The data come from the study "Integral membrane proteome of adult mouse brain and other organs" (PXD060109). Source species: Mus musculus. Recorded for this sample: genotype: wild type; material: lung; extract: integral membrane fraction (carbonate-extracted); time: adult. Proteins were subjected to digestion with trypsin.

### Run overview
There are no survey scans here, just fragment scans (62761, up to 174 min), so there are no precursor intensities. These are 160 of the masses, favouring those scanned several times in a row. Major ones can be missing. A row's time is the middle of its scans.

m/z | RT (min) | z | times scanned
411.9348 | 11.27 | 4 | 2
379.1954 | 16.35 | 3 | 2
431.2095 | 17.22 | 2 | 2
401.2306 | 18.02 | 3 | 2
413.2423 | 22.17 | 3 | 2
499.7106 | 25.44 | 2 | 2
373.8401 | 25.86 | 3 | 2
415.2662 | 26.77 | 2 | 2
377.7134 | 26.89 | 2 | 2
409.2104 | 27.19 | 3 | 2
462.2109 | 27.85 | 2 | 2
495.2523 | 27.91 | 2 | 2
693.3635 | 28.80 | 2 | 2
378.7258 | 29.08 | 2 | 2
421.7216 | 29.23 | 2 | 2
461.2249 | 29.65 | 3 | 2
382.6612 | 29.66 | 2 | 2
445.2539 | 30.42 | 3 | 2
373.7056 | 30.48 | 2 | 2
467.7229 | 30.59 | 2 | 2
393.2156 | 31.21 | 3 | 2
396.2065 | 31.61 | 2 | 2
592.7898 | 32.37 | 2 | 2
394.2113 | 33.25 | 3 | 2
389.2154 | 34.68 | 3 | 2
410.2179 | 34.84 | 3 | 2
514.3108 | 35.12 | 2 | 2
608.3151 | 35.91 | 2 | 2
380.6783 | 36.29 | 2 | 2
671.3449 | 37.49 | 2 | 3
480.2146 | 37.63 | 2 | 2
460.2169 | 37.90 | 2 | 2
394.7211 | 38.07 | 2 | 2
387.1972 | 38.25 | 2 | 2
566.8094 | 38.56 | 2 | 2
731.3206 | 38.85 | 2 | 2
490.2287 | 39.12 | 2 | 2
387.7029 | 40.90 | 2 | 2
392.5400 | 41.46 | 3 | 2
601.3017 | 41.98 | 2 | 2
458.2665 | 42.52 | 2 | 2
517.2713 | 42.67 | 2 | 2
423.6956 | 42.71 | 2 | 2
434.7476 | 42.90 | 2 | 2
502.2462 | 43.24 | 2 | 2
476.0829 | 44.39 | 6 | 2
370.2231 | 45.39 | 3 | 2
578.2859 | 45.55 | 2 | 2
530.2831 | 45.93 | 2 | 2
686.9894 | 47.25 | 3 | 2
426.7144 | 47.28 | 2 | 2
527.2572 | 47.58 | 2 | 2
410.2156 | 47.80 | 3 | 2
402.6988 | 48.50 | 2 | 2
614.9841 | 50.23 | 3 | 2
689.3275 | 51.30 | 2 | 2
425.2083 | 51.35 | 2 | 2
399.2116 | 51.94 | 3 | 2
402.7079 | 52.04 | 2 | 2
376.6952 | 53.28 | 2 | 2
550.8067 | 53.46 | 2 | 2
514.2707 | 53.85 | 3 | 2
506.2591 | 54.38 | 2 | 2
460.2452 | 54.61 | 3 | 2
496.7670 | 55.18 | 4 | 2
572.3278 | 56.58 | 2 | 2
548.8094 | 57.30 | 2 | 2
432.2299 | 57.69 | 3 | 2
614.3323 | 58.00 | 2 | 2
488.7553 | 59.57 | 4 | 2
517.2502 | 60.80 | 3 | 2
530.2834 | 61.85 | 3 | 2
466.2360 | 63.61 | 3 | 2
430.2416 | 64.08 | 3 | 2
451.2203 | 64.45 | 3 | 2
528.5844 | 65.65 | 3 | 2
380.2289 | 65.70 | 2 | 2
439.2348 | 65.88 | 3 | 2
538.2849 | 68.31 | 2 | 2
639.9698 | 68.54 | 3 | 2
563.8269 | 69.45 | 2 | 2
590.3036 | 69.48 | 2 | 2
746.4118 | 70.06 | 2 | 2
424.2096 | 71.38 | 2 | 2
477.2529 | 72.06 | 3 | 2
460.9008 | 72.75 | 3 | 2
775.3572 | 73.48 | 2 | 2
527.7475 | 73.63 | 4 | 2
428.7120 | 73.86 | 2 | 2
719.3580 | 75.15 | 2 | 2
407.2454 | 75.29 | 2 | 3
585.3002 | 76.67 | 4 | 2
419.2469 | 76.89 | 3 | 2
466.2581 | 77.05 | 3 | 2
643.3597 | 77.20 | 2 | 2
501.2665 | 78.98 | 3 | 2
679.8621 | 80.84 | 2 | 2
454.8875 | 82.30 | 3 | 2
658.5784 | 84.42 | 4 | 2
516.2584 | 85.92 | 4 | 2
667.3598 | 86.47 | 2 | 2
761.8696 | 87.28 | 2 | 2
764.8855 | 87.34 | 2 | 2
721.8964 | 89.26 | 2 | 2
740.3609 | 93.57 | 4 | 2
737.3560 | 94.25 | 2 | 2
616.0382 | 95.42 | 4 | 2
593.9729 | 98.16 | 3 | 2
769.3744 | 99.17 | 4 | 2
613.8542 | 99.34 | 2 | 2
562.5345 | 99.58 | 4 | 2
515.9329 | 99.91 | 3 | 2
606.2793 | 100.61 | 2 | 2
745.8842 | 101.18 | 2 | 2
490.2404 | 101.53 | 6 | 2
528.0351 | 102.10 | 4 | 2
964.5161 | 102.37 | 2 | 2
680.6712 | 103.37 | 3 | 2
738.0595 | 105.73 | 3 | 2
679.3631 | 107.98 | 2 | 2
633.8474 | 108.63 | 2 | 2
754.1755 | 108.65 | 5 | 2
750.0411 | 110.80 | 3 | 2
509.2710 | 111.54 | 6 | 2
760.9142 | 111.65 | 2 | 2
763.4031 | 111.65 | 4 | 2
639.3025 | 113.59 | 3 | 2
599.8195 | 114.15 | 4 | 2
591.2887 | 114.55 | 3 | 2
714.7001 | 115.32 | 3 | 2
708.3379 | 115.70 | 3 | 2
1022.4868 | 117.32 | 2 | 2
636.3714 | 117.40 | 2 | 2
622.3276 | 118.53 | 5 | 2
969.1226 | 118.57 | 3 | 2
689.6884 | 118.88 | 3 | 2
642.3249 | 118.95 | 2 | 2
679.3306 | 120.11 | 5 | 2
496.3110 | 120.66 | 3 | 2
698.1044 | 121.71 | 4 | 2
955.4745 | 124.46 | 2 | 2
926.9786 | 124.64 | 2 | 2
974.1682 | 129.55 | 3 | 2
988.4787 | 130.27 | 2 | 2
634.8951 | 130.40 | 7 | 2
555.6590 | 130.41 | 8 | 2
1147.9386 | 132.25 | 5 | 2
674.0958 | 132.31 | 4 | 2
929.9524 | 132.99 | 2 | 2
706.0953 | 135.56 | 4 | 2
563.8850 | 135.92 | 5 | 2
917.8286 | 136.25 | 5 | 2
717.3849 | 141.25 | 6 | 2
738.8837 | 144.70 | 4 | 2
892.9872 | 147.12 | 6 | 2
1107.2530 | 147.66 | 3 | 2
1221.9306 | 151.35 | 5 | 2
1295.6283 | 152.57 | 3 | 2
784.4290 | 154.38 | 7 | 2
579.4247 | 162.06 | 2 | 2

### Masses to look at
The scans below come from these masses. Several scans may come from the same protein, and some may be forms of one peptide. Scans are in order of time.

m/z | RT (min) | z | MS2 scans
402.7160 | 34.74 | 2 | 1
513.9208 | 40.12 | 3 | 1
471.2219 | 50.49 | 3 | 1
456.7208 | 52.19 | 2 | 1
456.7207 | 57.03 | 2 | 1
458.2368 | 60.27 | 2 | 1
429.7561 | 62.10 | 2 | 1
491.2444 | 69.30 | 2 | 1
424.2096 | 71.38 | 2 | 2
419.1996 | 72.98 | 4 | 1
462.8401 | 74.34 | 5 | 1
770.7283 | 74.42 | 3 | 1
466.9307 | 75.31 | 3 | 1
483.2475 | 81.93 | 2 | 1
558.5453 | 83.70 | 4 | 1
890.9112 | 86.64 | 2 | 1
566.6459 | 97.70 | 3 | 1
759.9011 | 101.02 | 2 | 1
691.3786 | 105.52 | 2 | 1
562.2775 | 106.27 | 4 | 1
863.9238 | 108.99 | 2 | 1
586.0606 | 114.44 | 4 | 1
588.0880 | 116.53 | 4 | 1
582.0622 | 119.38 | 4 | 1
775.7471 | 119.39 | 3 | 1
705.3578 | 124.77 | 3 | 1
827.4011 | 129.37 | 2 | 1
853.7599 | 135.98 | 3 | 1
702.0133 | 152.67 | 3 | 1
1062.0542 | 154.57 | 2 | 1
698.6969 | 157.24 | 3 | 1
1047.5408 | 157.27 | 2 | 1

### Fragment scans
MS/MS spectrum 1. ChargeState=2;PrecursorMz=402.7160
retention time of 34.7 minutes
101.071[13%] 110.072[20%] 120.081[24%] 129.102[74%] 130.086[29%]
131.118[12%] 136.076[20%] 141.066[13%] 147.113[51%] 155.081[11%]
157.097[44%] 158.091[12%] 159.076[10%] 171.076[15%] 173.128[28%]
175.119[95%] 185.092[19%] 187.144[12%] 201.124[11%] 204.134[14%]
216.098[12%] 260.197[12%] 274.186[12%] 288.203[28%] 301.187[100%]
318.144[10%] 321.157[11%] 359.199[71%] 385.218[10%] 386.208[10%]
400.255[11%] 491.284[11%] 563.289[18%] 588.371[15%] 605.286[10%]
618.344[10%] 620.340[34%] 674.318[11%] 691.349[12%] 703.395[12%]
Match: SPGYVPGK (99%)
Source protein: Cell surface hyaluronidase (Cemip2, Q5FWI3)
Fragment ions: 129.102 is y1-H2O, 130.086 is y1-NH3, 136.076 is Imm-Y, 147.113 is y1, 155.081 is int PG, 157.097 is a2, 185.092 is b2, 204.134 is y2, 301.187 is y3, 318.144 is int PGY, 359.199 is y7²⁺, 400.255 is y4, 620.340 is y6

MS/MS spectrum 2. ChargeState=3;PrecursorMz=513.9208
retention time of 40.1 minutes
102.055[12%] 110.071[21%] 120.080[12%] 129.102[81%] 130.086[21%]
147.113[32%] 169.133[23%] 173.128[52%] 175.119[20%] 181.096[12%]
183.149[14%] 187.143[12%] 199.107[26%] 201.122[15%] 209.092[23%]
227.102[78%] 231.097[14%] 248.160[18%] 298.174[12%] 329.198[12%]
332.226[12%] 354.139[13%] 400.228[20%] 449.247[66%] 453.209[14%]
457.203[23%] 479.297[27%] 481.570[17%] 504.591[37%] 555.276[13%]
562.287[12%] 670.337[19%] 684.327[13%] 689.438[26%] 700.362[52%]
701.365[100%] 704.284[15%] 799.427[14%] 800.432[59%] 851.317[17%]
Match: SDERESM(ox)PIFGKK (90%)
Source protein: Cell surface hyaluronidase (Cemip2, Q5FWI3)
Fragment ions: 102.055 is Imm-E, 120.080 is Imm-F, 129.102 is y1-H2O, 130.086 is y1-NH3, 147.113 is y1, 332.226 is y3, 479.297 is y4, 689.438 is y6, 704.284 is b6, 851.317 is b7

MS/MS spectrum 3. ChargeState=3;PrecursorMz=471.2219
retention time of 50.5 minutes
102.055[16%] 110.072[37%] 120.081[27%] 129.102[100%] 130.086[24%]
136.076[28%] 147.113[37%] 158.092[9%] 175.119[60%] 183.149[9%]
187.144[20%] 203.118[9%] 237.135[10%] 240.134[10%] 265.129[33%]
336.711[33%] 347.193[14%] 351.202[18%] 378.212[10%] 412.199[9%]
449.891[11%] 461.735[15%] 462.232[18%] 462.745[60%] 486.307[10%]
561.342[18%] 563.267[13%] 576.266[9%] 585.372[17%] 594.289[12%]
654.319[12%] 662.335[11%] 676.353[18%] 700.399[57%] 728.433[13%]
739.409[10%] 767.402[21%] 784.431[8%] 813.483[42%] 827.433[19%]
Compared with scan 2, this peptide measures about 128.10 Da lighter. Recurring here: scan 2's y1. Shifted by that mass: scan 2's y4 to 351.202 (y3 here), y6 to 561.342 (y5 here).
Match: SDERESM(ox)PIFGK (90%)
Source protein: Cell surface hyaluronidase (Cemip2, Q5FWI3)
Fragment ions: 102.055 is Imm-E, 120.081 is Imm-F, 129.102 is y1-H2O, 130.086 is y1-NH3, 147.113 is y1, 351.202 is y3, 449.891 is precursor-CH4SO³⁺, 561.342 is y5

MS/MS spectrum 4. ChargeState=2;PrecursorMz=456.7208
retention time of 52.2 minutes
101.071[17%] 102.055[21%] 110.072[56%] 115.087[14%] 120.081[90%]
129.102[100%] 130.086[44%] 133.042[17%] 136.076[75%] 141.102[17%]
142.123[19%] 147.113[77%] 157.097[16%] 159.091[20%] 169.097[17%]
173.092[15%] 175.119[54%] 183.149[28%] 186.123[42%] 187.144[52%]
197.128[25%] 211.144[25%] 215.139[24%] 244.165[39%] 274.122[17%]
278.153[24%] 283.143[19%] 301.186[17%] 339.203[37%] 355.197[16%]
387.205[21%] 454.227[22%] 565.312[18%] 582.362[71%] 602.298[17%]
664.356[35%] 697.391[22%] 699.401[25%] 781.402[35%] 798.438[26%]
Match: TM(ox)C(cam)LIMK (90%)
Source protein: Sulfide:quinone oxidoreductase, mitochondrial (Sqor, Q9R112)
Fragment ions: 129.102 is y1-H2O, 130.086 is y1-NH3, 133.042 is Imm-C(cam), 147.113 is y1, 278.153 is y2, 664.356 is y5

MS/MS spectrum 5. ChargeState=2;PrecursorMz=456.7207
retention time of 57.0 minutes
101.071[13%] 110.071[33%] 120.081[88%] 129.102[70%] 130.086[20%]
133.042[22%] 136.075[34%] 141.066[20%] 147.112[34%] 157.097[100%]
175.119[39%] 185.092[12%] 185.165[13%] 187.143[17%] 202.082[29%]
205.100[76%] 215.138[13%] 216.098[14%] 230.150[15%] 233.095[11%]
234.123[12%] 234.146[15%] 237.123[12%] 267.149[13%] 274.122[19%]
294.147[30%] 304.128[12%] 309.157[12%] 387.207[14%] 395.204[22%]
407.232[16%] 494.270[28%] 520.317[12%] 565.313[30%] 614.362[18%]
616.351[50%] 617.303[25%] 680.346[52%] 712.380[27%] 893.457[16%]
Match: TMC(cam)LIM(ox)K (99%)
Source protein: Sulfide:quinone oxidoreductase, mitochondrial (Sqor, Q9R112)
Fragment ions: 129.102 is y1-H2O, 130.086 is y1-NH3, 133.042 is Imm-C(cam), 147.112 is y1, 205.100 is a2, 230.150 is y2-CH4SO, 233.095 is b2, 294.147 is y2, 387.207 is int C(cam)LI, 407.232 is y3, 520.317 is y4, 616.351 is y5-CH4SO, 680.346 is y5

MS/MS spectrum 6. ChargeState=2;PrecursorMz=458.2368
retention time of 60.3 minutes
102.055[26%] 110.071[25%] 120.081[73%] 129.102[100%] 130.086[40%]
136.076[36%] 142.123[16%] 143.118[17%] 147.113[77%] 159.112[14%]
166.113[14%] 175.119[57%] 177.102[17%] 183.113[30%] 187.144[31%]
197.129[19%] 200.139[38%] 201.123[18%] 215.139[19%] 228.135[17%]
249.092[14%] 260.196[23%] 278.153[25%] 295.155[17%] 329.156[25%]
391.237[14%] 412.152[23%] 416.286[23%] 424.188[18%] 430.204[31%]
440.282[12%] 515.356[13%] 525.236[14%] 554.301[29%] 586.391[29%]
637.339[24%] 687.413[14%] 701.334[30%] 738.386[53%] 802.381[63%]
Match: ITM(ox)YLMK (99%)
Source protein: Sulfide:quinone oxidoreductase, mitochondrial (Sqor, Q9R112)
Fragment ions: 129.102 is y1-H2O, 130.086 is y1-NH3, 136.076 is Imm-Y, 147.113 is y1, 187.144 is a2, 197.129 is b2-H2O, 215.139 is b2, 278.153 is y2, 391.237 is y3, 412.152 is int TM(ox)Y, 424.188 is int M(ox)YL, 525.236 is b4, 554.301 is y4, 637.339 is y5-CH4SO, 701.334 is y5, 738.386 is y6-CH4SO, 802.381 is y6

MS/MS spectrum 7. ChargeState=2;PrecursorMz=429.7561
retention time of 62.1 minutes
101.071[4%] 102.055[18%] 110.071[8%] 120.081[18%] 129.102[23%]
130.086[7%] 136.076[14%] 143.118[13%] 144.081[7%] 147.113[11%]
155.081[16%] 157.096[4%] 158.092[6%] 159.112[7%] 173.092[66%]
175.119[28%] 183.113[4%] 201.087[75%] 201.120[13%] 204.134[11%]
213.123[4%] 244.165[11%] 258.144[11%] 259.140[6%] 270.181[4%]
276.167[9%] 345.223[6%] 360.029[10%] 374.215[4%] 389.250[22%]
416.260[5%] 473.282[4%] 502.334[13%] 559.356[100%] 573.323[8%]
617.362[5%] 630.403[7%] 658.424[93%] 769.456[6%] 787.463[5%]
Match: AEVGLLTR (98%)
Source protein: Cell surface hyaluronidase (Cemip2, Q5FWI3) (or a close relative)
Fragment ions: 102.055 is Imm-E, 129.102 is int VG-CO, 157.096 is int VG, 158.092 is y1-NH3, 173.092 is a2, 175.119 is y1, 201.087 is b2, 259.140 is y2-NH3, 270.181 is int VGL, 276.167 is y2, 389.250 is y3, 502.334 is y4, 559.356 is y5, 658.424 is y6, 769.456 is y7-H2O, 787.463 is y7

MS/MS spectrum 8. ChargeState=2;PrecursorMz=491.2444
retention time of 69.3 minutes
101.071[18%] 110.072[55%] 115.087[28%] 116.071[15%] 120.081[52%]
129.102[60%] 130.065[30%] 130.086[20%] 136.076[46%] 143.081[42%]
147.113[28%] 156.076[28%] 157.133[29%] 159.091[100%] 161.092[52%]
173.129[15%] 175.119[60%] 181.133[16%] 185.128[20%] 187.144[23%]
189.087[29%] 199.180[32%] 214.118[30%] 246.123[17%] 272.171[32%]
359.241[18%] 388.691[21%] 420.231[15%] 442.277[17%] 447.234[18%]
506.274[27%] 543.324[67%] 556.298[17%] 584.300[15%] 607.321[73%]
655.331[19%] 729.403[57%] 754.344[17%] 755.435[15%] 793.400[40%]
Match: TSWTM(ox)LAR (99%)
Source protein: Cell surface hyaluronidase (Cemip2, Q5FWI3)
Fragment ions: 159.091 is Imm-W, 161.092 is a2, 175.119 is y1, 189.087 is b2, 359.241 is y3, 388.691 is y6-NH3²⁺, 442.277 is y4-CH4SO, 506.274 is y4, 543.324 is y5-CH4SO, 607.321 is y5, 729.403 is y6-CH4SO, 793.400 is y6

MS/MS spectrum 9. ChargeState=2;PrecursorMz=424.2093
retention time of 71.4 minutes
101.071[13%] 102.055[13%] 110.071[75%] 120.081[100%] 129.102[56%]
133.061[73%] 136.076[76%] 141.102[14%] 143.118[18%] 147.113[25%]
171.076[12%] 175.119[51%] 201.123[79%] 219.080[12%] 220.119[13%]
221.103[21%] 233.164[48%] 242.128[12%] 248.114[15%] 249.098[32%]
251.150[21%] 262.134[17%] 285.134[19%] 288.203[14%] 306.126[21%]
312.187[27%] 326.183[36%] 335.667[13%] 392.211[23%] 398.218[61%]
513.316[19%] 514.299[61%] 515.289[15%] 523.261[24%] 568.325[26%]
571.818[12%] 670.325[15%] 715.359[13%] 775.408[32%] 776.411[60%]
Match: LFHLGM(ox)N (98%)
Source protein: Sulfide:quinone oxidoreductase, mitochondrial (Sqor, Q9R112)
Fragment ions: 110.071 is Imm-H, 120.081 is Imm-F, 133.061 is y1, 233.164 is a2, 392.211 is precursor-CH4SO²⁺, 398.218 is b3, 523.261 is y5-CH4SO, 568.325 is b5, 715.359 is b6

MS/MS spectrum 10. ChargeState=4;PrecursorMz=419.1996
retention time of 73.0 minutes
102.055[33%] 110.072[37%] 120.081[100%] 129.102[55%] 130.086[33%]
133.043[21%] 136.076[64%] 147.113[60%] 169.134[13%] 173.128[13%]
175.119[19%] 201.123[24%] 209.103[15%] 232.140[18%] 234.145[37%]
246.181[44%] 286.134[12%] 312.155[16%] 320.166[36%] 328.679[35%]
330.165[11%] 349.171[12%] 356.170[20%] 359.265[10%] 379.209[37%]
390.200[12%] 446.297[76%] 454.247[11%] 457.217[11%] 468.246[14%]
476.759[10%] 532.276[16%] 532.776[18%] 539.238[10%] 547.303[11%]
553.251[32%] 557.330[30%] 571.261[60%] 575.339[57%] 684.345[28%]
Match: YPVHFHLC(cam)GDVDSK (60%)
Source protein: Cell surface hyaluronidase (Cemip2, Q5FWI3), if the peptide is right
Fragment ions: 110.072 is Imm-H, 120.081 is Imm-F, 129.102 is y1-H2O, 130.086 is y1-NH3, 133.043 is Imm-C(cam), 136.076 is Imm-Y, 147.113 is y1, 234.145 is y2, 349.171 is y3

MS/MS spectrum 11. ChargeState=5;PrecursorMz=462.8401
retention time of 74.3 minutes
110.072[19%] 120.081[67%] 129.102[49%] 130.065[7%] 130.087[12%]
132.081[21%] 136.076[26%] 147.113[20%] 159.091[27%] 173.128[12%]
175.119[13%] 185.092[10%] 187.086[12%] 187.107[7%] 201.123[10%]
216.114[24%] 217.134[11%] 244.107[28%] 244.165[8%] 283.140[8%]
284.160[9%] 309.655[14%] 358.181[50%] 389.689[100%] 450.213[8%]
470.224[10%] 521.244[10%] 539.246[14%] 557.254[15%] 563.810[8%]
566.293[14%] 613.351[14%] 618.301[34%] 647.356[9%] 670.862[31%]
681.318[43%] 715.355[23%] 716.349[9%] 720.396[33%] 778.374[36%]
Match: SPVADSAGWVDVDKETLQHKK (90%)
Source protein: Sulfide:quinone oxidoreductase, mitochondrial (Sqor, Q9R112)
Fragment ions: 110.072 is Imm-H, 129.102 is y1-H2O, 130.087 is y1-NH3, 147.113 is y1, 159.091 is Imm-W, 185.092 is b2, 284.160 is b3, 470.224 is b5, 539.246 is b6-H2O, 557.254 is b6, 563.810 is y9²⁺, 613.351 is y10²⁺, 670.862 is y11²⁺, 720.396 is y12²⁺

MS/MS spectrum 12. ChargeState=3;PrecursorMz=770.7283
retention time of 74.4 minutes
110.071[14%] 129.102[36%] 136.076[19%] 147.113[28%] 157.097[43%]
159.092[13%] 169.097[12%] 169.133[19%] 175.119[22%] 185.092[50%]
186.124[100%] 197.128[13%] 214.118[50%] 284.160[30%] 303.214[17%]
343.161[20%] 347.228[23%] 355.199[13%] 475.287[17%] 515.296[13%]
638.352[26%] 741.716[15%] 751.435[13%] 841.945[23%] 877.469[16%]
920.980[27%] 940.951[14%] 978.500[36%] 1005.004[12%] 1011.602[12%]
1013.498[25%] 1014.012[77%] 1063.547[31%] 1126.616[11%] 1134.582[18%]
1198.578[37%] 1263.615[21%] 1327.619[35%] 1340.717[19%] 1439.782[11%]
Same neutral mass as scan 11, in a different charge state and at about the same time. The peaks in common include that scan's b2, b3 and y1.
Match: SPVADSAGWVDVDKETLQHKK (99%)
Source protein: Sulfide:quinone oxidoreductase, mitochondrial (Sqor, Q9R112)
Fragment ions: 110.071 is Imm-H, 129.102 is y1-H2O, 147.113 is y1, 157.097 is a2, 159.092 is Imm-W, 169.133 is int PV-CO, 185.092 is b2, 197.128 is int PV, 284.160 is b3, 355.199 is b4, 741.716 is y20³⁺, 841.945 is y14²⁺, 877.469 is y15²⁺, 920.980 is y16²⁺, 940.951 is b18-H2O²⁺, 978.500 is y17²⁺, 1005.004 is y18-H2O²⁺, 1011.602 is y8, 1014.012 is y18²⁺, 1063.547 is y19²⁺, 1126.616 is y9, 1340.717 is y11, 1439.782 is y12
Likely also present: NVEGQDM(ox)LYQSLK [z=2] - 214.118 is b2, 343.161 is b3, 347.228 is y3, 475.287 is y4, 638.352 is y5, 751.435 is y6, 1013.498 is y8, 1198.578 is y10, 1327.619 is y11

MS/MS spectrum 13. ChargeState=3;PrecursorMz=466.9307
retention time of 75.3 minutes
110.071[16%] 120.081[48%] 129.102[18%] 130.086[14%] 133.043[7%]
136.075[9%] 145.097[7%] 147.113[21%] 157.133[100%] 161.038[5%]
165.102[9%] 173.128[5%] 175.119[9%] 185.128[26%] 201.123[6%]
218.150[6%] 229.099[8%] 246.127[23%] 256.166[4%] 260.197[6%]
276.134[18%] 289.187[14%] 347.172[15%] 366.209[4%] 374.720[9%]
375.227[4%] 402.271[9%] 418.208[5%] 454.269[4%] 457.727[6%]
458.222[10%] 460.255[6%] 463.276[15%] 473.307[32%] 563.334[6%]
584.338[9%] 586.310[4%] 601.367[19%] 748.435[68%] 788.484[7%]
Match: C(cam)ITVHGTSGLLIK (90%)
Source protein: Cell surface hyaluronidase (Cemip2, Q5FWI3)
Fragment ions: 110.071 is Imm-H, 129.102 is y1-H2O, 130.086 is y1-NH3, 133.043 is a1, 147.113 is y1, 246.127 is a2, 260.197 is y2, 347.172 is a3, 454.269 is y9-H2O²⁺, 463.276 is y9²⁺, 563.334 is y11²⁺, 788.484 is y8
Likely also present: AIFQAIAAK [z=2] - 185.128 is b2, 218.150 is y2, 289.187 is y3, 402.271 is y4, 460.255 is b4, 473.307 is y5, 601.367 is y6, 748.435 is y7

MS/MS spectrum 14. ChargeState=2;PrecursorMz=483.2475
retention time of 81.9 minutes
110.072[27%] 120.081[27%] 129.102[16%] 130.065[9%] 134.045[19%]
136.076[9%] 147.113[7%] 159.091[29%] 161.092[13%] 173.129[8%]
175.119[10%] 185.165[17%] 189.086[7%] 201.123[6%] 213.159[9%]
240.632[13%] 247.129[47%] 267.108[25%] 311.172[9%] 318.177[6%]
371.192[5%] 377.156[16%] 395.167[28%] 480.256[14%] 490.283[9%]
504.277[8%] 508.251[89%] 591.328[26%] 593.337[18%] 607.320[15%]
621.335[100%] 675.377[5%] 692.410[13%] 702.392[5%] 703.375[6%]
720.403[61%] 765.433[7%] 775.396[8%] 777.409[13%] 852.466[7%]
Against scan 8, the neutral mass is about 15.99 Da lighter. The peaks in common include that scan's b2 and y1. Moved by the same mass: that scan's y4 to 490.283, y5 to 591.328, y6 to 777.409.
Match: TSWTMLAR (90%)
Source protein: Cell surface hyaluronidase (Cemip2, Q5FWI3)
Fragment ions: 159.091 is Imm-W, 161.092 is a2, 175.119 is y1, 189.086 is b2, 490.283 is y4, 591.328 is y5, 777.409 is y6

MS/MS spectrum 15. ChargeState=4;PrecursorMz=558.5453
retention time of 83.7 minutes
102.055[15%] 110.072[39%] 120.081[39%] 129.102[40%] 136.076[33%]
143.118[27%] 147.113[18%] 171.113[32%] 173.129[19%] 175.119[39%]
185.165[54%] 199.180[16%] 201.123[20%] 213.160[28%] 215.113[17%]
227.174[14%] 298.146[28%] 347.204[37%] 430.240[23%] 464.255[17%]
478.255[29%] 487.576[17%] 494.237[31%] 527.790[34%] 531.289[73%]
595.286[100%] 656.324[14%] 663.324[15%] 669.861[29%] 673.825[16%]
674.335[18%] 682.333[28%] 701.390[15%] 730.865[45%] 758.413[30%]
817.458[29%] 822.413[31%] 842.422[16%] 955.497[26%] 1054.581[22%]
Match: AKNHYEVLVLGGGAGGITM(ox)ATR (90%)
Source protein: Sulfide:quinone oxidoreductase, mitochondrial (Sqor, Q9R112)
Fragment ions: 102.055 is Imm-E, 110.072 is Imm-H, 136.076 is Imm-Y, 143.118 is int LG-CO, 171.113 is int LG, 175.119 is y1, 185.165 is int VL-CO, 213.160 is int VL, 298.146 is y5²⁺, 347.204 is y3, 430.240 is y4-CH4SO, 478.255 is b8²⁺, 494.237 is y4, 527.790 is b9²⁺, 531.289 is y5-CH4SO, 595.286 is y5, 669.861 is b13²⁺, 701.390 is y7-CH4SO, 758.413 is y8-CH4SO, 822.413 is y8, 842.422 is b7, 955.497 is b8

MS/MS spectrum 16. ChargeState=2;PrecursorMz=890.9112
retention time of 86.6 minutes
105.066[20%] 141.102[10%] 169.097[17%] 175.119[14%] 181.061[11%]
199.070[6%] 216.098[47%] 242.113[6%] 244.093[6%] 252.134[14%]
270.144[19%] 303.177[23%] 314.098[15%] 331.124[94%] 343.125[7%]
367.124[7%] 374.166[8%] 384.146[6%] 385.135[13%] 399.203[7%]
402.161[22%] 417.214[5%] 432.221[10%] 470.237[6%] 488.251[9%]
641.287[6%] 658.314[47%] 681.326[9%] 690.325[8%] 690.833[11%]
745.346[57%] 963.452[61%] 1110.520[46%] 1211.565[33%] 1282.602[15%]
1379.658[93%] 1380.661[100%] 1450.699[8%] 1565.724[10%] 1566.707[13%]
Match: SQDAPATFAFSPEEQR (99%)
Source protein: Cell surface hyaluronidase (Cemip2, Q5FWI3)
Fragment ions: 141.102 is int AP-CO, 169.097 is int AP, 175.119 is y1, 199.070 is b2-NH3, 216.098 is b2, 244.093 is int QD, 252.134 is int PAT-H2O, 270.144 is int PAT, 303.177 is y2, 314.098 is b3-NH3, 331.124 is b3, 374.166 is a4, 384.146 is b4-H2O, 385.135 is b4-NH3, 402.161 is b4, 417.214 is int PATF, 432.221 is y3, 488.251 is int PATFA, 641.287 is y5-NH3, 658.314 is y5, 681.326 is y12-H2O²⁺, 690.325 is y12²⁺, 690.833 is y12²⁺ M+1, 745.346 is y6, 963.452 is y8, 1110.520 is y9, 1211.565 is y10, 1282.602 is y11, 1379.658 is y12, 1380.661 is y12 M+1, 1450.699 is y13, 1565.724 is y14

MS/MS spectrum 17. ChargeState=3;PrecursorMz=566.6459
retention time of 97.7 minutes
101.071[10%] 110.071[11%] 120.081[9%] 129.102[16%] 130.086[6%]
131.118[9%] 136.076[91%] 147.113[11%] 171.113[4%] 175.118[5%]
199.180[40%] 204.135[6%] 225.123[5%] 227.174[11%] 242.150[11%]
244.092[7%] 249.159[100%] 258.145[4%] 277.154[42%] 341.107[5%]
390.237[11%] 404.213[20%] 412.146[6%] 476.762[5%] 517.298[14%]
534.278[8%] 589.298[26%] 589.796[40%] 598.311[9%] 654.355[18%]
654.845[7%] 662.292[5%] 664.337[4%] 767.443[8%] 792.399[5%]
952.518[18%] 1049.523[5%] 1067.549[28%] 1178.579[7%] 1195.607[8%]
Match: YILIQDGGALHIGAEK (99%)
Source protein: Cell surface hyaluronidase (Cemip2, Q5FWI3)
Fragment ions: 101.071 is Imm-Q, 110.071 is Imm-H, 129.102 is y1-H2O, 130.086 is y1-NH3, 136.076 is Imm-Y, 147.113 is y1, 171.113 is int IG, 199.180 is int IL-CO, 227.174 is int IL, 242.150 is int IQ, 244.092 is int QD, 249.159 is a2, 258.145 is y2-H2O, 277.154 is b2, 390.237 is b3, 404.213 is y4, 476.762 is y10²⁺, 517.298 is y5, 534.278 is y11²⁺, 589.298 is y12-H2O²⁺, 589.796 is y12-NH3²⁺, 598.311 is y12²⁺, 654.355 is y6, 654.845 is y13²⁺, 767.443 is y7, 952.518 is y10, 1049.523 is y11-H2O, 1067.549 is y11, 1178.579 is y12-NH3, 1195.607 is y12

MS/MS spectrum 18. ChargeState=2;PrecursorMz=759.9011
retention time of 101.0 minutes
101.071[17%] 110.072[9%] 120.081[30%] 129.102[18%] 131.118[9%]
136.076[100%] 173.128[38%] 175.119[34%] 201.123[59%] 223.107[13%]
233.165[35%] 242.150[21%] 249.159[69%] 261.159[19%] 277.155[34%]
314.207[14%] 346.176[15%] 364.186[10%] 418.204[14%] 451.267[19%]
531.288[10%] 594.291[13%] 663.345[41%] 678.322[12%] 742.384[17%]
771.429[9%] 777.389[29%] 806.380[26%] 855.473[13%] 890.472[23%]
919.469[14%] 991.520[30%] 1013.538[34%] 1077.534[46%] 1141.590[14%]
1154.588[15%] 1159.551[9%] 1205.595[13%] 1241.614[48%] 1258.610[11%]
Match: SLLQGTIQM(ox)IQDR (99%)
Source protein: Cell surface hyaluronidase (Cemip2, Q5FWI3)
Fragment ions: 101.071 is Imm-Q, 173.128 is a2, 175.119 is y1, 201.123 is b2, 314.207 is b3, 418.204 is y3, 531.288 is y4, 594.291 is y10-H2O²⁺, 678.322 is y5, 742.384 is y6-CH4SO, 806.380 is y6, 855.473 is y7-CH4SO, 919.469 is y7, 1013.538 is y9-CH4SO, 1077.534 is y9, 1141.590 is y10-CH4SO, 1205.595 is y10
Likely also present: YLSYTLNPDYIR [z=2] - 277.155 is b2, 364.186 is b3, 451.267 is y3, 663.345 is y5, 777.389 is y6, 890.472 is y7, 991.520 is y8, 1154.588 is y9, 1241.614 is y10

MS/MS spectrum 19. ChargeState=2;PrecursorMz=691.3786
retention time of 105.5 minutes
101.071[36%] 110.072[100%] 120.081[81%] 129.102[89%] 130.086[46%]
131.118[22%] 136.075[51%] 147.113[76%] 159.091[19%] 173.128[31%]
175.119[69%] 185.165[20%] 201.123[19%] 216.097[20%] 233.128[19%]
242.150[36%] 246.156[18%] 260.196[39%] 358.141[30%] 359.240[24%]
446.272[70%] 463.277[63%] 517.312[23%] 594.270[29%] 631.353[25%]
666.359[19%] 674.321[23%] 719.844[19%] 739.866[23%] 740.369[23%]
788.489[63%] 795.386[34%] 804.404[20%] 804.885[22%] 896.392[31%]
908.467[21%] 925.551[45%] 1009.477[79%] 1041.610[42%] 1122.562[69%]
Relative to scan 13, the neutral mass is about 17.03 Da lighter. Shared peaks include that scan's y1, y2, y8 and y9²⁺.
Match: C(pyrocam)ITVHGTSGLLIK (70%)
Source protein: Cell surface hyaluronidase (Cemip2, Q5FWI3), if the peptide is right
Fragment ions: 110.072 is Imm-H, 129.102 is y1-H2O, 130.086 is y1-NH3, 147.113 is y1, 173.128 is int TV-CO, 201.123 is int TV, 260.196 is y2, 358.141 is b3, 463.277 is y9²⁺, 594.270 is b5, 788.489 is y8, 896.392 is b9, 925.551 is y9, 1009.477 is b10, 1122.562 is b11

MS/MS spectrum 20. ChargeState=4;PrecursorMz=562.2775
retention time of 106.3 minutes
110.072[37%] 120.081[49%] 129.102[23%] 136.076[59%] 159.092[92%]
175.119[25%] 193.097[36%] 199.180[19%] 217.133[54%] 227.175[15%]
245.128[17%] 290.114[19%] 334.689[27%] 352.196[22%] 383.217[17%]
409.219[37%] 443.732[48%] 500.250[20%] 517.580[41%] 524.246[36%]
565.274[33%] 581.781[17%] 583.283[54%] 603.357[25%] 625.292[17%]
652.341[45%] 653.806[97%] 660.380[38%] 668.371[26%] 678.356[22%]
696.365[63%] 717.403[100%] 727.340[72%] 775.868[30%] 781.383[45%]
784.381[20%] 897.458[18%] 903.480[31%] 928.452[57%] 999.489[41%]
Match: TLHSSGLPFGSYAFEKDFSR (99%)
Source protein: Cell surface hyaluronidase (Cemip2, Q5FWI3)
Fragment ions: 110.072 is Imm-H, 120.081 is Imm-F, 136.076 is Imm-Y, 175.119 is y1, 245.128 is y2-NH3, 352.196 is b3, 409.219 is y3, 500.250 is y8²⁺, 517.580 is y13³⁺, 524.246 is y4, 565.274 is b6-H2O, 581.781 is y9²⁺, 583.283 is b6, 625.292 is y10²⁺, 652.341 is y5, 653.806 is y11²⁺, 668.371 is a7, 678.356 is b7-H2O, 696.365 is b7, 727.340 is y12²⁺, 775.868 is y13²⁺, 781.383 is y6, 928.452 is y7, 999.489 is y8
Likely also present: GYWGGPAFLR [z=2] - 603.357 is y5, 660.380 is y6, 717.403 is y7, 903.480 is y8

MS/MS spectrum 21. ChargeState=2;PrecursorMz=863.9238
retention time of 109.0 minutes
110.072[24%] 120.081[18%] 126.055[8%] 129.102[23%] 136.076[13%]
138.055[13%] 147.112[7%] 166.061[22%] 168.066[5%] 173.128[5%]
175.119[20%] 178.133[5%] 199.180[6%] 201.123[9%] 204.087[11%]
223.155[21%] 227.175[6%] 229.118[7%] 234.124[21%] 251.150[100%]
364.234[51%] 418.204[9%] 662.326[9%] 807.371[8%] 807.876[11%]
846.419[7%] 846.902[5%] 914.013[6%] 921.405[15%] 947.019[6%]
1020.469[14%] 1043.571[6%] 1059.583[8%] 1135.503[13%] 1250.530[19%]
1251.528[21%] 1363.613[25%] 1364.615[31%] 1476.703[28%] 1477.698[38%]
Match: LHLLDDVSTWEAGDR (99%)
Source protein: Cell surface hyaluronidase (Cemip2, Q5FWI3)
Fragment ions: 110.072 is Imm-H, 175.119 is y1, 199.180 is int LL-CO, 201.123 is int LD-CO, 223.155 is a2, 227.175 is int LL, 229.118 is int LD, 251.150 is b2, 364.234 is b3, 418.204 is y4, 807.371 is y14²⁺, 807.876 is y14²⁺ M+1, 921.405 is y8, 1020.469 is y9, 1135.503 is y10, 1250.530 is y11, 1251.528 is y11 M+1, 1363.613 is y12, 1364.615 is y12 M+1, 1476.703 is y13, 1477.698 is y13 M+1

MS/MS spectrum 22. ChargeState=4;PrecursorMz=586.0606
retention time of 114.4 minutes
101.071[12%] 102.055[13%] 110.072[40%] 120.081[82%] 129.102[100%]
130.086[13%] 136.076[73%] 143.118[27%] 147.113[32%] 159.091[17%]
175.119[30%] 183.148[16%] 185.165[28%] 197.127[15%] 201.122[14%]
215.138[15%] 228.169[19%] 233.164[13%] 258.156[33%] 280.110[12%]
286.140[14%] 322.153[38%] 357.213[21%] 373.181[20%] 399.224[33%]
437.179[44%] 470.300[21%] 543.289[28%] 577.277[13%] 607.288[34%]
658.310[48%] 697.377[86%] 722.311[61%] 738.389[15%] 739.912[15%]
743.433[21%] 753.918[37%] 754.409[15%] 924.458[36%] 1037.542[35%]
Match: VKEIPQYLHVGEIIDGIDM(ox)R (99%)
Source protein: Cell surface hyaluronidase (Cemip2, Q5FWI3)
Fragment ions: 101.071 is Imm-Q, 102.055 is Imm-E, 110.072 is Imm-H, 136.076 is Imm-Y, 175.119 is y1, 228.169 is b2, 258.156 is y2-CH4SO, 286.140 is int VGE, 322.153 is y2, 357.213 is b3, 373.181 is y3-CH4SO, 399.224 is int VGEI, 437.179 is y3, 470.300 is b4, 543.289 is y5-CH4SO, 607.288 is y5, 697.377 is b12²⁺, 722.311 is y6, 738.389 is int PQYLHV, 753.918 is b13²⁺

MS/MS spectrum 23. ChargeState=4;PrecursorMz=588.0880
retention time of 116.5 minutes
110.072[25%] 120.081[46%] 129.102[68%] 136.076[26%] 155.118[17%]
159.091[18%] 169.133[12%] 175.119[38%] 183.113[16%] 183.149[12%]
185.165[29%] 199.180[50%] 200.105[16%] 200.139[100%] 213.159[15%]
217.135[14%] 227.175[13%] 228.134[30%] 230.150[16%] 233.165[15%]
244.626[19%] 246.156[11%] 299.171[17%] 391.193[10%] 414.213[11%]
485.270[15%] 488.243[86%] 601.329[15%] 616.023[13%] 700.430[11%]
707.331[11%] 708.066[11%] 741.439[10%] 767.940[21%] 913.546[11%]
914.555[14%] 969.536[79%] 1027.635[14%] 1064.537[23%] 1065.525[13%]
Match: NILYHNLGLLTKPGTLLPTDR (90%)
Source protein: Cell surface hyaluronidase (Cemip2, Q5FWI3)
Fragment ions: 110.072 is Imm-H, 136.076 is Imm-Y, 175.119 is y1, 199.180 is int IL-CO, 200.139 is a2, 227.175 is int IL, 228.134 is b2, 230.150 is int TK, 244.626 is y4²⁺, 391.193 is y3, 414.213 is int LYH, 485.270 is y9²⁺, 488.243 is y4, 601.329 is y5, 616.023 is y17³⁺, 708.066 is y19³⁺, 741.439 is y14²⁺, 767.940 is b14²⁺, 969.536 is y9

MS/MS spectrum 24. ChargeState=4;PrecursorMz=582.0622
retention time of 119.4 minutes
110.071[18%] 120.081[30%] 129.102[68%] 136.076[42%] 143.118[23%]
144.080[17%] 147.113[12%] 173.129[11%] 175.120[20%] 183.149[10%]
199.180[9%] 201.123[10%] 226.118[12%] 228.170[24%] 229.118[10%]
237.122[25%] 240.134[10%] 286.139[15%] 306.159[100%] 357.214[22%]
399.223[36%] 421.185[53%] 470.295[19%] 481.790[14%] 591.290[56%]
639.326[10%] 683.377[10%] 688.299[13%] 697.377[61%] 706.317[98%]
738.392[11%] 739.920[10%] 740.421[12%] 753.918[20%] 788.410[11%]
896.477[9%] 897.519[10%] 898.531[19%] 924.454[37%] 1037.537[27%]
Against scan 22, the neutral mass is about 15.99 Da lighter. Shared peaks include scan 22's b2, b3, b4, b12²⁺, b13²⁺ and y1. Moved by the same mass: scan 22's y2 to 306.159, y3 to 421.185, y5 to 591.290, y6 to 706.317.
Match: VKEIPQYLHVGEIIDGIDMR (99%)
Source protein: Cell surface hyaluronidase (Cemip2, Q5FWI3)
Fragment ions: 110.071 is Imm-H, 136.076 is Imm-Y, 175.120 is y1, 201.123 is int ID-CO, 226.118 is int PQ, 228.170 is b2, 229.118 is int ID, 286.139 is int VGE, 306.159 is y2, 357.214 is b3, 399.223 is int VGEI, 421.185 is y3, 470.295 is b4, 591.290 is y5, 639.326 is int PQYLH, 688.299 is y6-H2O, 697.377 is b12²⁺, 706.317 is y6, 738.392 is int PQYLHV, 753.918 is b13²⁺, 896.477 is b16²⁺

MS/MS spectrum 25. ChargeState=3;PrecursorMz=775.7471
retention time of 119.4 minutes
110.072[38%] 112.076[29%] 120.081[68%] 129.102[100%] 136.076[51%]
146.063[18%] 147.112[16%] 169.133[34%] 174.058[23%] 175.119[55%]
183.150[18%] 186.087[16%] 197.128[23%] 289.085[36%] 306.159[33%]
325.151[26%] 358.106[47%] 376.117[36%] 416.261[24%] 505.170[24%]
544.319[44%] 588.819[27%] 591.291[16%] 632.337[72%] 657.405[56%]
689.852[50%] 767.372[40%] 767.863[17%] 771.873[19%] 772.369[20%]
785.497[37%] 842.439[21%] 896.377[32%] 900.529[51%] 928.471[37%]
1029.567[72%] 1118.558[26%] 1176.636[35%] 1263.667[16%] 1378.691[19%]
The same neutral mass as scan 24, at another charge and at about the same time. Shared peaks include that scan's y1, y2 and y5.
Match: VKEIPQYLHVGEIIDGIDMR (90%)
Source protein: Cell surface hyaluronidase (Cemip2, Q5FWI3)
Fragment ions: 110.072 is Imm-H, 136.076 is Imm-Y, 175.119 is y1, 306.159 is y2, 591.291 is y5, 928.471 is y16²⁺, 1118.558 is y10

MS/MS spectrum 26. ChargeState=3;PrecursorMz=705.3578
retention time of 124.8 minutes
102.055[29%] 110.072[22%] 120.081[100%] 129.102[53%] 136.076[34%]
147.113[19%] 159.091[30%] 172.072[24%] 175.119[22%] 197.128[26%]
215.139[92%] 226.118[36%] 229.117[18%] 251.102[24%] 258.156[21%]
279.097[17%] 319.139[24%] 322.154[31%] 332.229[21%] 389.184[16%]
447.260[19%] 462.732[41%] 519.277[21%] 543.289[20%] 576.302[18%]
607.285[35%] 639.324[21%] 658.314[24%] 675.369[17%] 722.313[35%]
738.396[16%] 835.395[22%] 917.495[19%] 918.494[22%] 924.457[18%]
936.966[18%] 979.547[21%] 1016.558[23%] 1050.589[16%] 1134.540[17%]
Compared with scan 22, the neutral mass is about 227.16 Da lighter. Shared peaks include scan 22's y1, y2, y5 and y6.
Match: EIPQYLHVGEIIDGIDM(ox)R (90%)
Source protein: Cell surface hyaluronidase (Cemip2, Q5FWI3)
Fragment ions: 102.055 is a1, 110.072 is Imm-H, 136.076 is Imm-Y, 175.119 is y1, 215.139 is a2, 258.156 is y2-CH4SO, 322.154 is y2, 389.184 is int PQY, 519.277 is b9²⁺, 543.289 is y5-CH4SO, 607.285 is y5, 639.324 is int PQYLH, 658.314 is y6-CH4SO, 722.313 is y6, 738.396 is int PQYLHV, 835.395 is y7, 1134.540 is y10

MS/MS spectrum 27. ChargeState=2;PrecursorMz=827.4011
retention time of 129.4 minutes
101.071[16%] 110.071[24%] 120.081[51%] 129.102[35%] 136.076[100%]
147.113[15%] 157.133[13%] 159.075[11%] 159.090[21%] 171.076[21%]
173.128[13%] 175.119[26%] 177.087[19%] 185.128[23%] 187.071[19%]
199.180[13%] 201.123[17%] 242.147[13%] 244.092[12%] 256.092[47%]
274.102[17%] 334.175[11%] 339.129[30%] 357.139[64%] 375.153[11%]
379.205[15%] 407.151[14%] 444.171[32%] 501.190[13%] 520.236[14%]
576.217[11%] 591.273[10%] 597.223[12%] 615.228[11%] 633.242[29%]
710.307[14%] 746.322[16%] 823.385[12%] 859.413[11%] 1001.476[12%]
Match: (fo)-SASTSGGGILVDAGYLAS (40%)
Source protein: Carbonyl reductase [NADPH] 2 (Cbr2, P08074), if the peptide is right
Fragment ions: 136.076 is Imm-Y, 157.133 is int LA-CO, 159.075 is a2, 177.087 is y2, 185.128 is int LA, 187.071 is b2, 244.092 is int DAG, 256.092 is b3-H2O, 274.102 is b3, 334.175 is int GYL, 357.139 is b4-H2O, 375.153 is b4, 407.151 is int DAGY, 444.171 is b5-H2O, 501.190 is b6-H2O, 576.217 is b7, 615.228 is b8-H2O, 633.242 is b8, 746.322 is b9, 859.413 is b10

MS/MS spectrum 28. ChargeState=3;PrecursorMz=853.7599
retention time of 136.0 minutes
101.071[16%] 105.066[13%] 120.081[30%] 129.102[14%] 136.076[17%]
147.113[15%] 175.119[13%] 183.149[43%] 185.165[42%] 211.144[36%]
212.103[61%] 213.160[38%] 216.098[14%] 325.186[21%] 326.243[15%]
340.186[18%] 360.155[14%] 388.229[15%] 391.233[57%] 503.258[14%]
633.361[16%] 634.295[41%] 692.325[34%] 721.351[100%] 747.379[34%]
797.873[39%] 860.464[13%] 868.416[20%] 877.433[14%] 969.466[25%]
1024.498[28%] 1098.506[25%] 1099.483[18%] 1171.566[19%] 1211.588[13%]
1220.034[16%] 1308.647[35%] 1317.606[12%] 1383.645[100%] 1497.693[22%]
Match: VILAEFDYTAQPLETFPFDQSK (90%)
Source protein: Sulfide:quinone oxidoreductase, mitochondrial (Sqor, Q9R112)
Fragment ions: 101.071 is Imm-Q, 120.081 is Imm-F, 129.102 is y1-H2O, 136.076 is Imm-Y, 147.113 is y1, 185.165 is a2, 213.160 is b2, 326.243 is b3, 340.186 is int PLE, 360.155 is int PFD, 721.351 is y6, 868.416 is y7, 969.466 is y8, 1098.506 is y9, 1211.588 is y10, 1308.647 is y11
Likely also present: IPNPDFFEDLEPFK [z=2] - 211.144 is b2, 325.186 is b3, 391.233 is y3, 633.361 is y5, 877.433 is y7, 1024.498 is y8, 1171.566 is y9, 1317.606 is b11, 1383.645 is y11, 1497.693 is y12

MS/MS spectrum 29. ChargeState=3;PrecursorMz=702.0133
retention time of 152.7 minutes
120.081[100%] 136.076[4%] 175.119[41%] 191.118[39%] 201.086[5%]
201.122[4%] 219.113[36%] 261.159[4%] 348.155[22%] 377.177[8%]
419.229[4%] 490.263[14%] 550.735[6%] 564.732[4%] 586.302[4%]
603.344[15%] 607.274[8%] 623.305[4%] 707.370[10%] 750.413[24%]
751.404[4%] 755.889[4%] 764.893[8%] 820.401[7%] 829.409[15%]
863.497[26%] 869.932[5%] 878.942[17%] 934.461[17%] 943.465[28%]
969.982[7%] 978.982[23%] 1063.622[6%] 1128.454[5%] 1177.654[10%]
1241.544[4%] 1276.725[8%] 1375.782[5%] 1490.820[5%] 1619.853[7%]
Match: FAEVEDVVNSILFLLSDR, carrying a calcium ion in place of two protons (+37.947 Da) at an undetermined site (90%)
Source protein: Carbonyl reductase [NADPH] 2 (Cbr2, P08074)
Fragment ions: 120.081 is Imm-F, 175.119 is y1, 191.118 is a2, 201.086 is int AE, 201.122 is int SI, 219.113 is b2, 261.159 is int LF, 348.155 is b3, 377.177 is y3, 490.263 is y4, 586.302 is y15³⁺, 603.344 is y5, 750.413 is y6, 755.889 is y13-H2O²⁺, 764.893 is y13²⁺, 820.401 is y14-H2O²⁺, 829.409 is y14²⁺, 863.497 is y7, 869.932 is y15-H2O²⁺, 878.942 is y15²⁺, 934.461 is y16-H2O²⁺, 943.465 is y16²⁺, 969.982 is y17-H2O²⁺, 978.982 is y17²⁺, 1063.622 is y9, 1128.454 is b10, 1177.654 is y10, 1241.544 is b11, 1276.725 is y11, 1375.782 is y12

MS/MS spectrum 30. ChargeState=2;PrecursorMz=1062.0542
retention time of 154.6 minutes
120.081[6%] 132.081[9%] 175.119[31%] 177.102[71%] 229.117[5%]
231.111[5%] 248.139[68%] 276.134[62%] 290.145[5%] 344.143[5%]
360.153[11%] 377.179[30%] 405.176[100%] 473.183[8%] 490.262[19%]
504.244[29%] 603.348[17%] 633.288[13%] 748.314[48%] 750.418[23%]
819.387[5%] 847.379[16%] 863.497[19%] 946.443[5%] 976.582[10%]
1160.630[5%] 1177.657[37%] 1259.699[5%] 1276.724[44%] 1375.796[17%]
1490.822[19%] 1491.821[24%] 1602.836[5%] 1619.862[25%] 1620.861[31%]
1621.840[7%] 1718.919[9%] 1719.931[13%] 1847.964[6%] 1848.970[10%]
Relative to scan 29, this peptide measures about 19.08 Da heavier. The peaks in common include that scan's y3, y4, y5, y6, y7, y10, y11 and y12.
Match: (cam)-FAEVEDVVNSILFLLSDR (75%)
Source protein: Carbonyl reductase [NADPH] 2 (Cbr2, P08074), if the peptide is right
Fragment ions: 120.081 is Imm-F, 175.119 is y1, 177.102 is a1, 229.117 is int EV, 248.139 is a2, 276.134 is b2, 290.145 is y2, 344.143 is int VED, 360.153 is y3-NH3, 377.179 is y3, 405.176 is b3, 490.262 is y4, 504.244 is b4, 603.348 is y5, 633.288 is b5, 748.314 is b6, 750.418 is y6, 819.387 is a7, 847.379 is b7, 863.497 is y7, 946.443 is b8, 976.582 is y8, 1160.630 is y10-NH3, 1177.657 is y10, 1259.699 is y11-NH3, 1276.724 is y11, 1375.796 is y12, 1490.822 is y13, 1491.821 is y13 M+1, 1602.836 is y14-NH3, 1619.862 is y14, 1620.861 is y14 M+1, 1718.919 is y15, 1719.931 is y15 M+1, 1847.964 is y16, 1848.970 is y16 M+1

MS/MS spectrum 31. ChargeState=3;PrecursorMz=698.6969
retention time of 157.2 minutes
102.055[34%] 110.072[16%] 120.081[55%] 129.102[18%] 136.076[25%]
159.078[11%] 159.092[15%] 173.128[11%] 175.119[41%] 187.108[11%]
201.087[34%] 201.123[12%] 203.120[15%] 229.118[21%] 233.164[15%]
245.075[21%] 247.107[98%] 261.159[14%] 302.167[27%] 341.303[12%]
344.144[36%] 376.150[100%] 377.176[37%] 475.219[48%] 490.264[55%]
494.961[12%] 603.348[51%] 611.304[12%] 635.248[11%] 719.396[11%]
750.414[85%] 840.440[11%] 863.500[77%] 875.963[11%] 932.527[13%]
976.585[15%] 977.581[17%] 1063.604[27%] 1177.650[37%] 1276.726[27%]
Relative to scan 29, this peptide measures about 9.95 Da lighter. Recurring here: scan 29's y3, y4, y5, y6, y7, y9, y10 and y11.
Match: (fo)-FAEVEDVVNSILFLLSDR (90%)
Source protein: Carbonyl reductase [NADPH] 2 (Cbr2, P08074)
Fragment ions: 102.055 is Imm-E, 120.081 is Imm-F, 173.128 is int SI-CO, 175.119 is y1, 201.087 is int AE, 201.123 is int SI, 229.118 is int EV, 233.164 is int LF-CO, 245.075 is int ED, 247.107 is b2, 261.159 is int LF, 344.144 is int VED, 376.150 is b3, 377.176 is y3, 475.219 is b4, 490.264 is y4, 603.348 is y5, 750.414 is y6, 863.500 is y7, 976.585 is y8, 977.581 is y8 M+1, 1063.604 is y9, 1177.650 is y10, 1276.726 is y11

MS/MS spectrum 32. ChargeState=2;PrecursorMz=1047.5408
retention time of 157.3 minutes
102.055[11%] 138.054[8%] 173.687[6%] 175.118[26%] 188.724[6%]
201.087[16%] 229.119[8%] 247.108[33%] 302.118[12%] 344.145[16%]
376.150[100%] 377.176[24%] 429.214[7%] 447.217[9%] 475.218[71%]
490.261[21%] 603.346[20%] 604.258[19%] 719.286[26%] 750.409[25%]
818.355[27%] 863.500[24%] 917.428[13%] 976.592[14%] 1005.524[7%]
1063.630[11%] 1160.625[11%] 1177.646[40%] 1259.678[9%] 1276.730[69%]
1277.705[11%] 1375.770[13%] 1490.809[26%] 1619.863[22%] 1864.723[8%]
The same neutral mass as scan 31, in a different charge state and at about the same time. Recurring here: that scan's y3, y4, y5, y6, y7, y8, y10 and y11.
Match: (fo)-FAEVEDVVNSILFLLSDR (90%)
Source protein: Carbonyl reductase [NADPH] 2 (Cbr2, P08074)
Fragment ions: 102.055 is Imm-E, 175.118 is y1, 201.087 is int AE, 229.119 is int EV, 247.108 is b2, 344.145 is int VED, 376.150 is b3, 377.176 is y3, 475.218 is b4, 490.261 is y4, 603.346 is y5, 604.258 is b5, 719.286 is b6, 750.409 is y6, 818.355 is b7, 863.500 is y7, 917.428 is b8, 976.592 is y8, 1063.630 is y9, 1160.625 is y10-NH3, 1177.646 is y10, 1259.678 is y11-NH3, 1276.730 is y11, 1375.770 is y12, 1490.809 is y13, 1619.863 is y14

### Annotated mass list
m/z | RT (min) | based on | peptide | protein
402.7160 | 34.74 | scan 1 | SPGYVPGK | Cemip2
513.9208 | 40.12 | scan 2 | SDERESM(ox)PIFGKK | Cemip2
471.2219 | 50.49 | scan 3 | SDERESM(ox)PIFGK | Cemip2
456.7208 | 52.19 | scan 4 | TM(ox)C(cam)LIMK | Sqor
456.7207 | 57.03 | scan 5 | TMC(cam)LIM(ox)K | Sqor
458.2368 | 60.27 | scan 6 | ITM(ox)YLMK | Sqor
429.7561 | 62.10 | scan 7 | AEVGLLTR | Cemip2 (or a close relative)
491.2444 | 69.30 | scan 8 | TSWTM(ox)LAR | Cemip2
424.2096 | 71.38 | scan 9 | LFHLGM(ox)N | Sqor
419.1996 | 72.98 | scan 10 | YPVHFHLC(cam)GDVDSK (uncertain) | Cemip2, if the peptide is right
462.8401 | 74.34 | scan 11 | SPVADSAGWVDVDKETLQHKK | Sqor
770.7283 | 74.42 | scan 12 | SPVADSAGWVDVDKETLQHKK | Sqor
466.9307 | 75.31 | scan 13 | C(cam)ITVHGTSGLLIK | Cemip2
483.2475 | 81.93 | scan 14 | TSWTMLAR | Cemip2
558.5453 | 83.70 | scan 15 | AKNHYEVLVLGGGAGGITM(ox)ATR | Sqor
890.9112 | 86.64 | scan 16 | SQDAPATFAFSPEEQR | Cemip2
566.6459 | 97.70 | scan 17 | YILIQDGGALHIGAEK | Cemip2
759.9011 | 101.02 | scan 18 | SLLQGTIQM(ox)IQDR | Cemip2
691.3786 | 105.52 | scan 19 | C(pyrocam)ITVHGTSGLLIK (uncertain) | Cemip2, if the peptide is right
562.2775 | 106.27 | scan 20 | TLHSSGLPFGSYAFEKDFSR | Cemip2
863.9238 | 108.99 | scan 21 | LHLLDDVSTWEAGDR | Cemip2
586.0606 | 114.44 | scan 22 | VKEIPQYLHVGEIIDGIDM(ox)R | Cemip2
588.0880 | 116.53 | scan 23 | NILYHNLGLLTKPGTLLPTDR | Cemip2
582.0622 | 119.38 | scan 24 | VKEIPQYLHVGEIIDGIDMR | Cemip2
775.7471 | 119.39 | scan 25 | VKEIPQYLHVGEIIDGIDMR | Cemip2
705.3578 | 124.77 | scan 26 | EIPQYLHVGEIIDGIDM(ox)R | Cemip2
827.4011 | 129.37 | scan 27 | (fo)-SASTSGGGILVDAGYLAS (only a guess) | Cbr2, if the peptide is right
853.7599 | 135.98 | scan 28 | VILAEFDYTAQPLETFPFDQSK | Sqor
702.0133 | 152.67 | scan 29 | FAEVEDVVNSILFLLSDR, carrying a calcium ion in place of two protons (+37.947 Da) at an undetermined site | Cbr2
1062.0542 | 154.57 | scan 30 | (cam)-FAEVEDVVNSILFLLSDR (uncertain) | Cbr2, if the peptide is right
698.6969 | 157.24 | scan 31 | (fo)-FAEVEDVVNSILFLLSDR | Cbr2
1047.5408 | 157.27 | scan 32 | (fo)-FAEVEDVVNSILFLLSDR | Cbr2

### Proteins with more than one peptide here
- Scans 1, 2, 3, 7, 8, 13, 14, 16, 17, 18, 20, 21, 22, 23, 24, 25 and 26: 14 peptides of Cell surface hyaluronidase (Cemip2, Q5FWI3). These scans cover residues 24-31, 53-68, 178-193, 208-220, 238-265, 321-333, 418-432, 463-490, 581-593 and 615-635 of its 1383 residues. 1 of the peptides could also come from a close relative. Scans 10 and 19 may belong here too.
- Scans 4, 5, 6, 9, 11, 12, 15 and 28: 6 peptides of Sulfide:quinone oxidoreductase, mitochondrial (Sqor, Q9R112). These scans cover residues 40-61, 307-327, 359-365, 388-409, 412-418 and 444-450 of its 450 residues.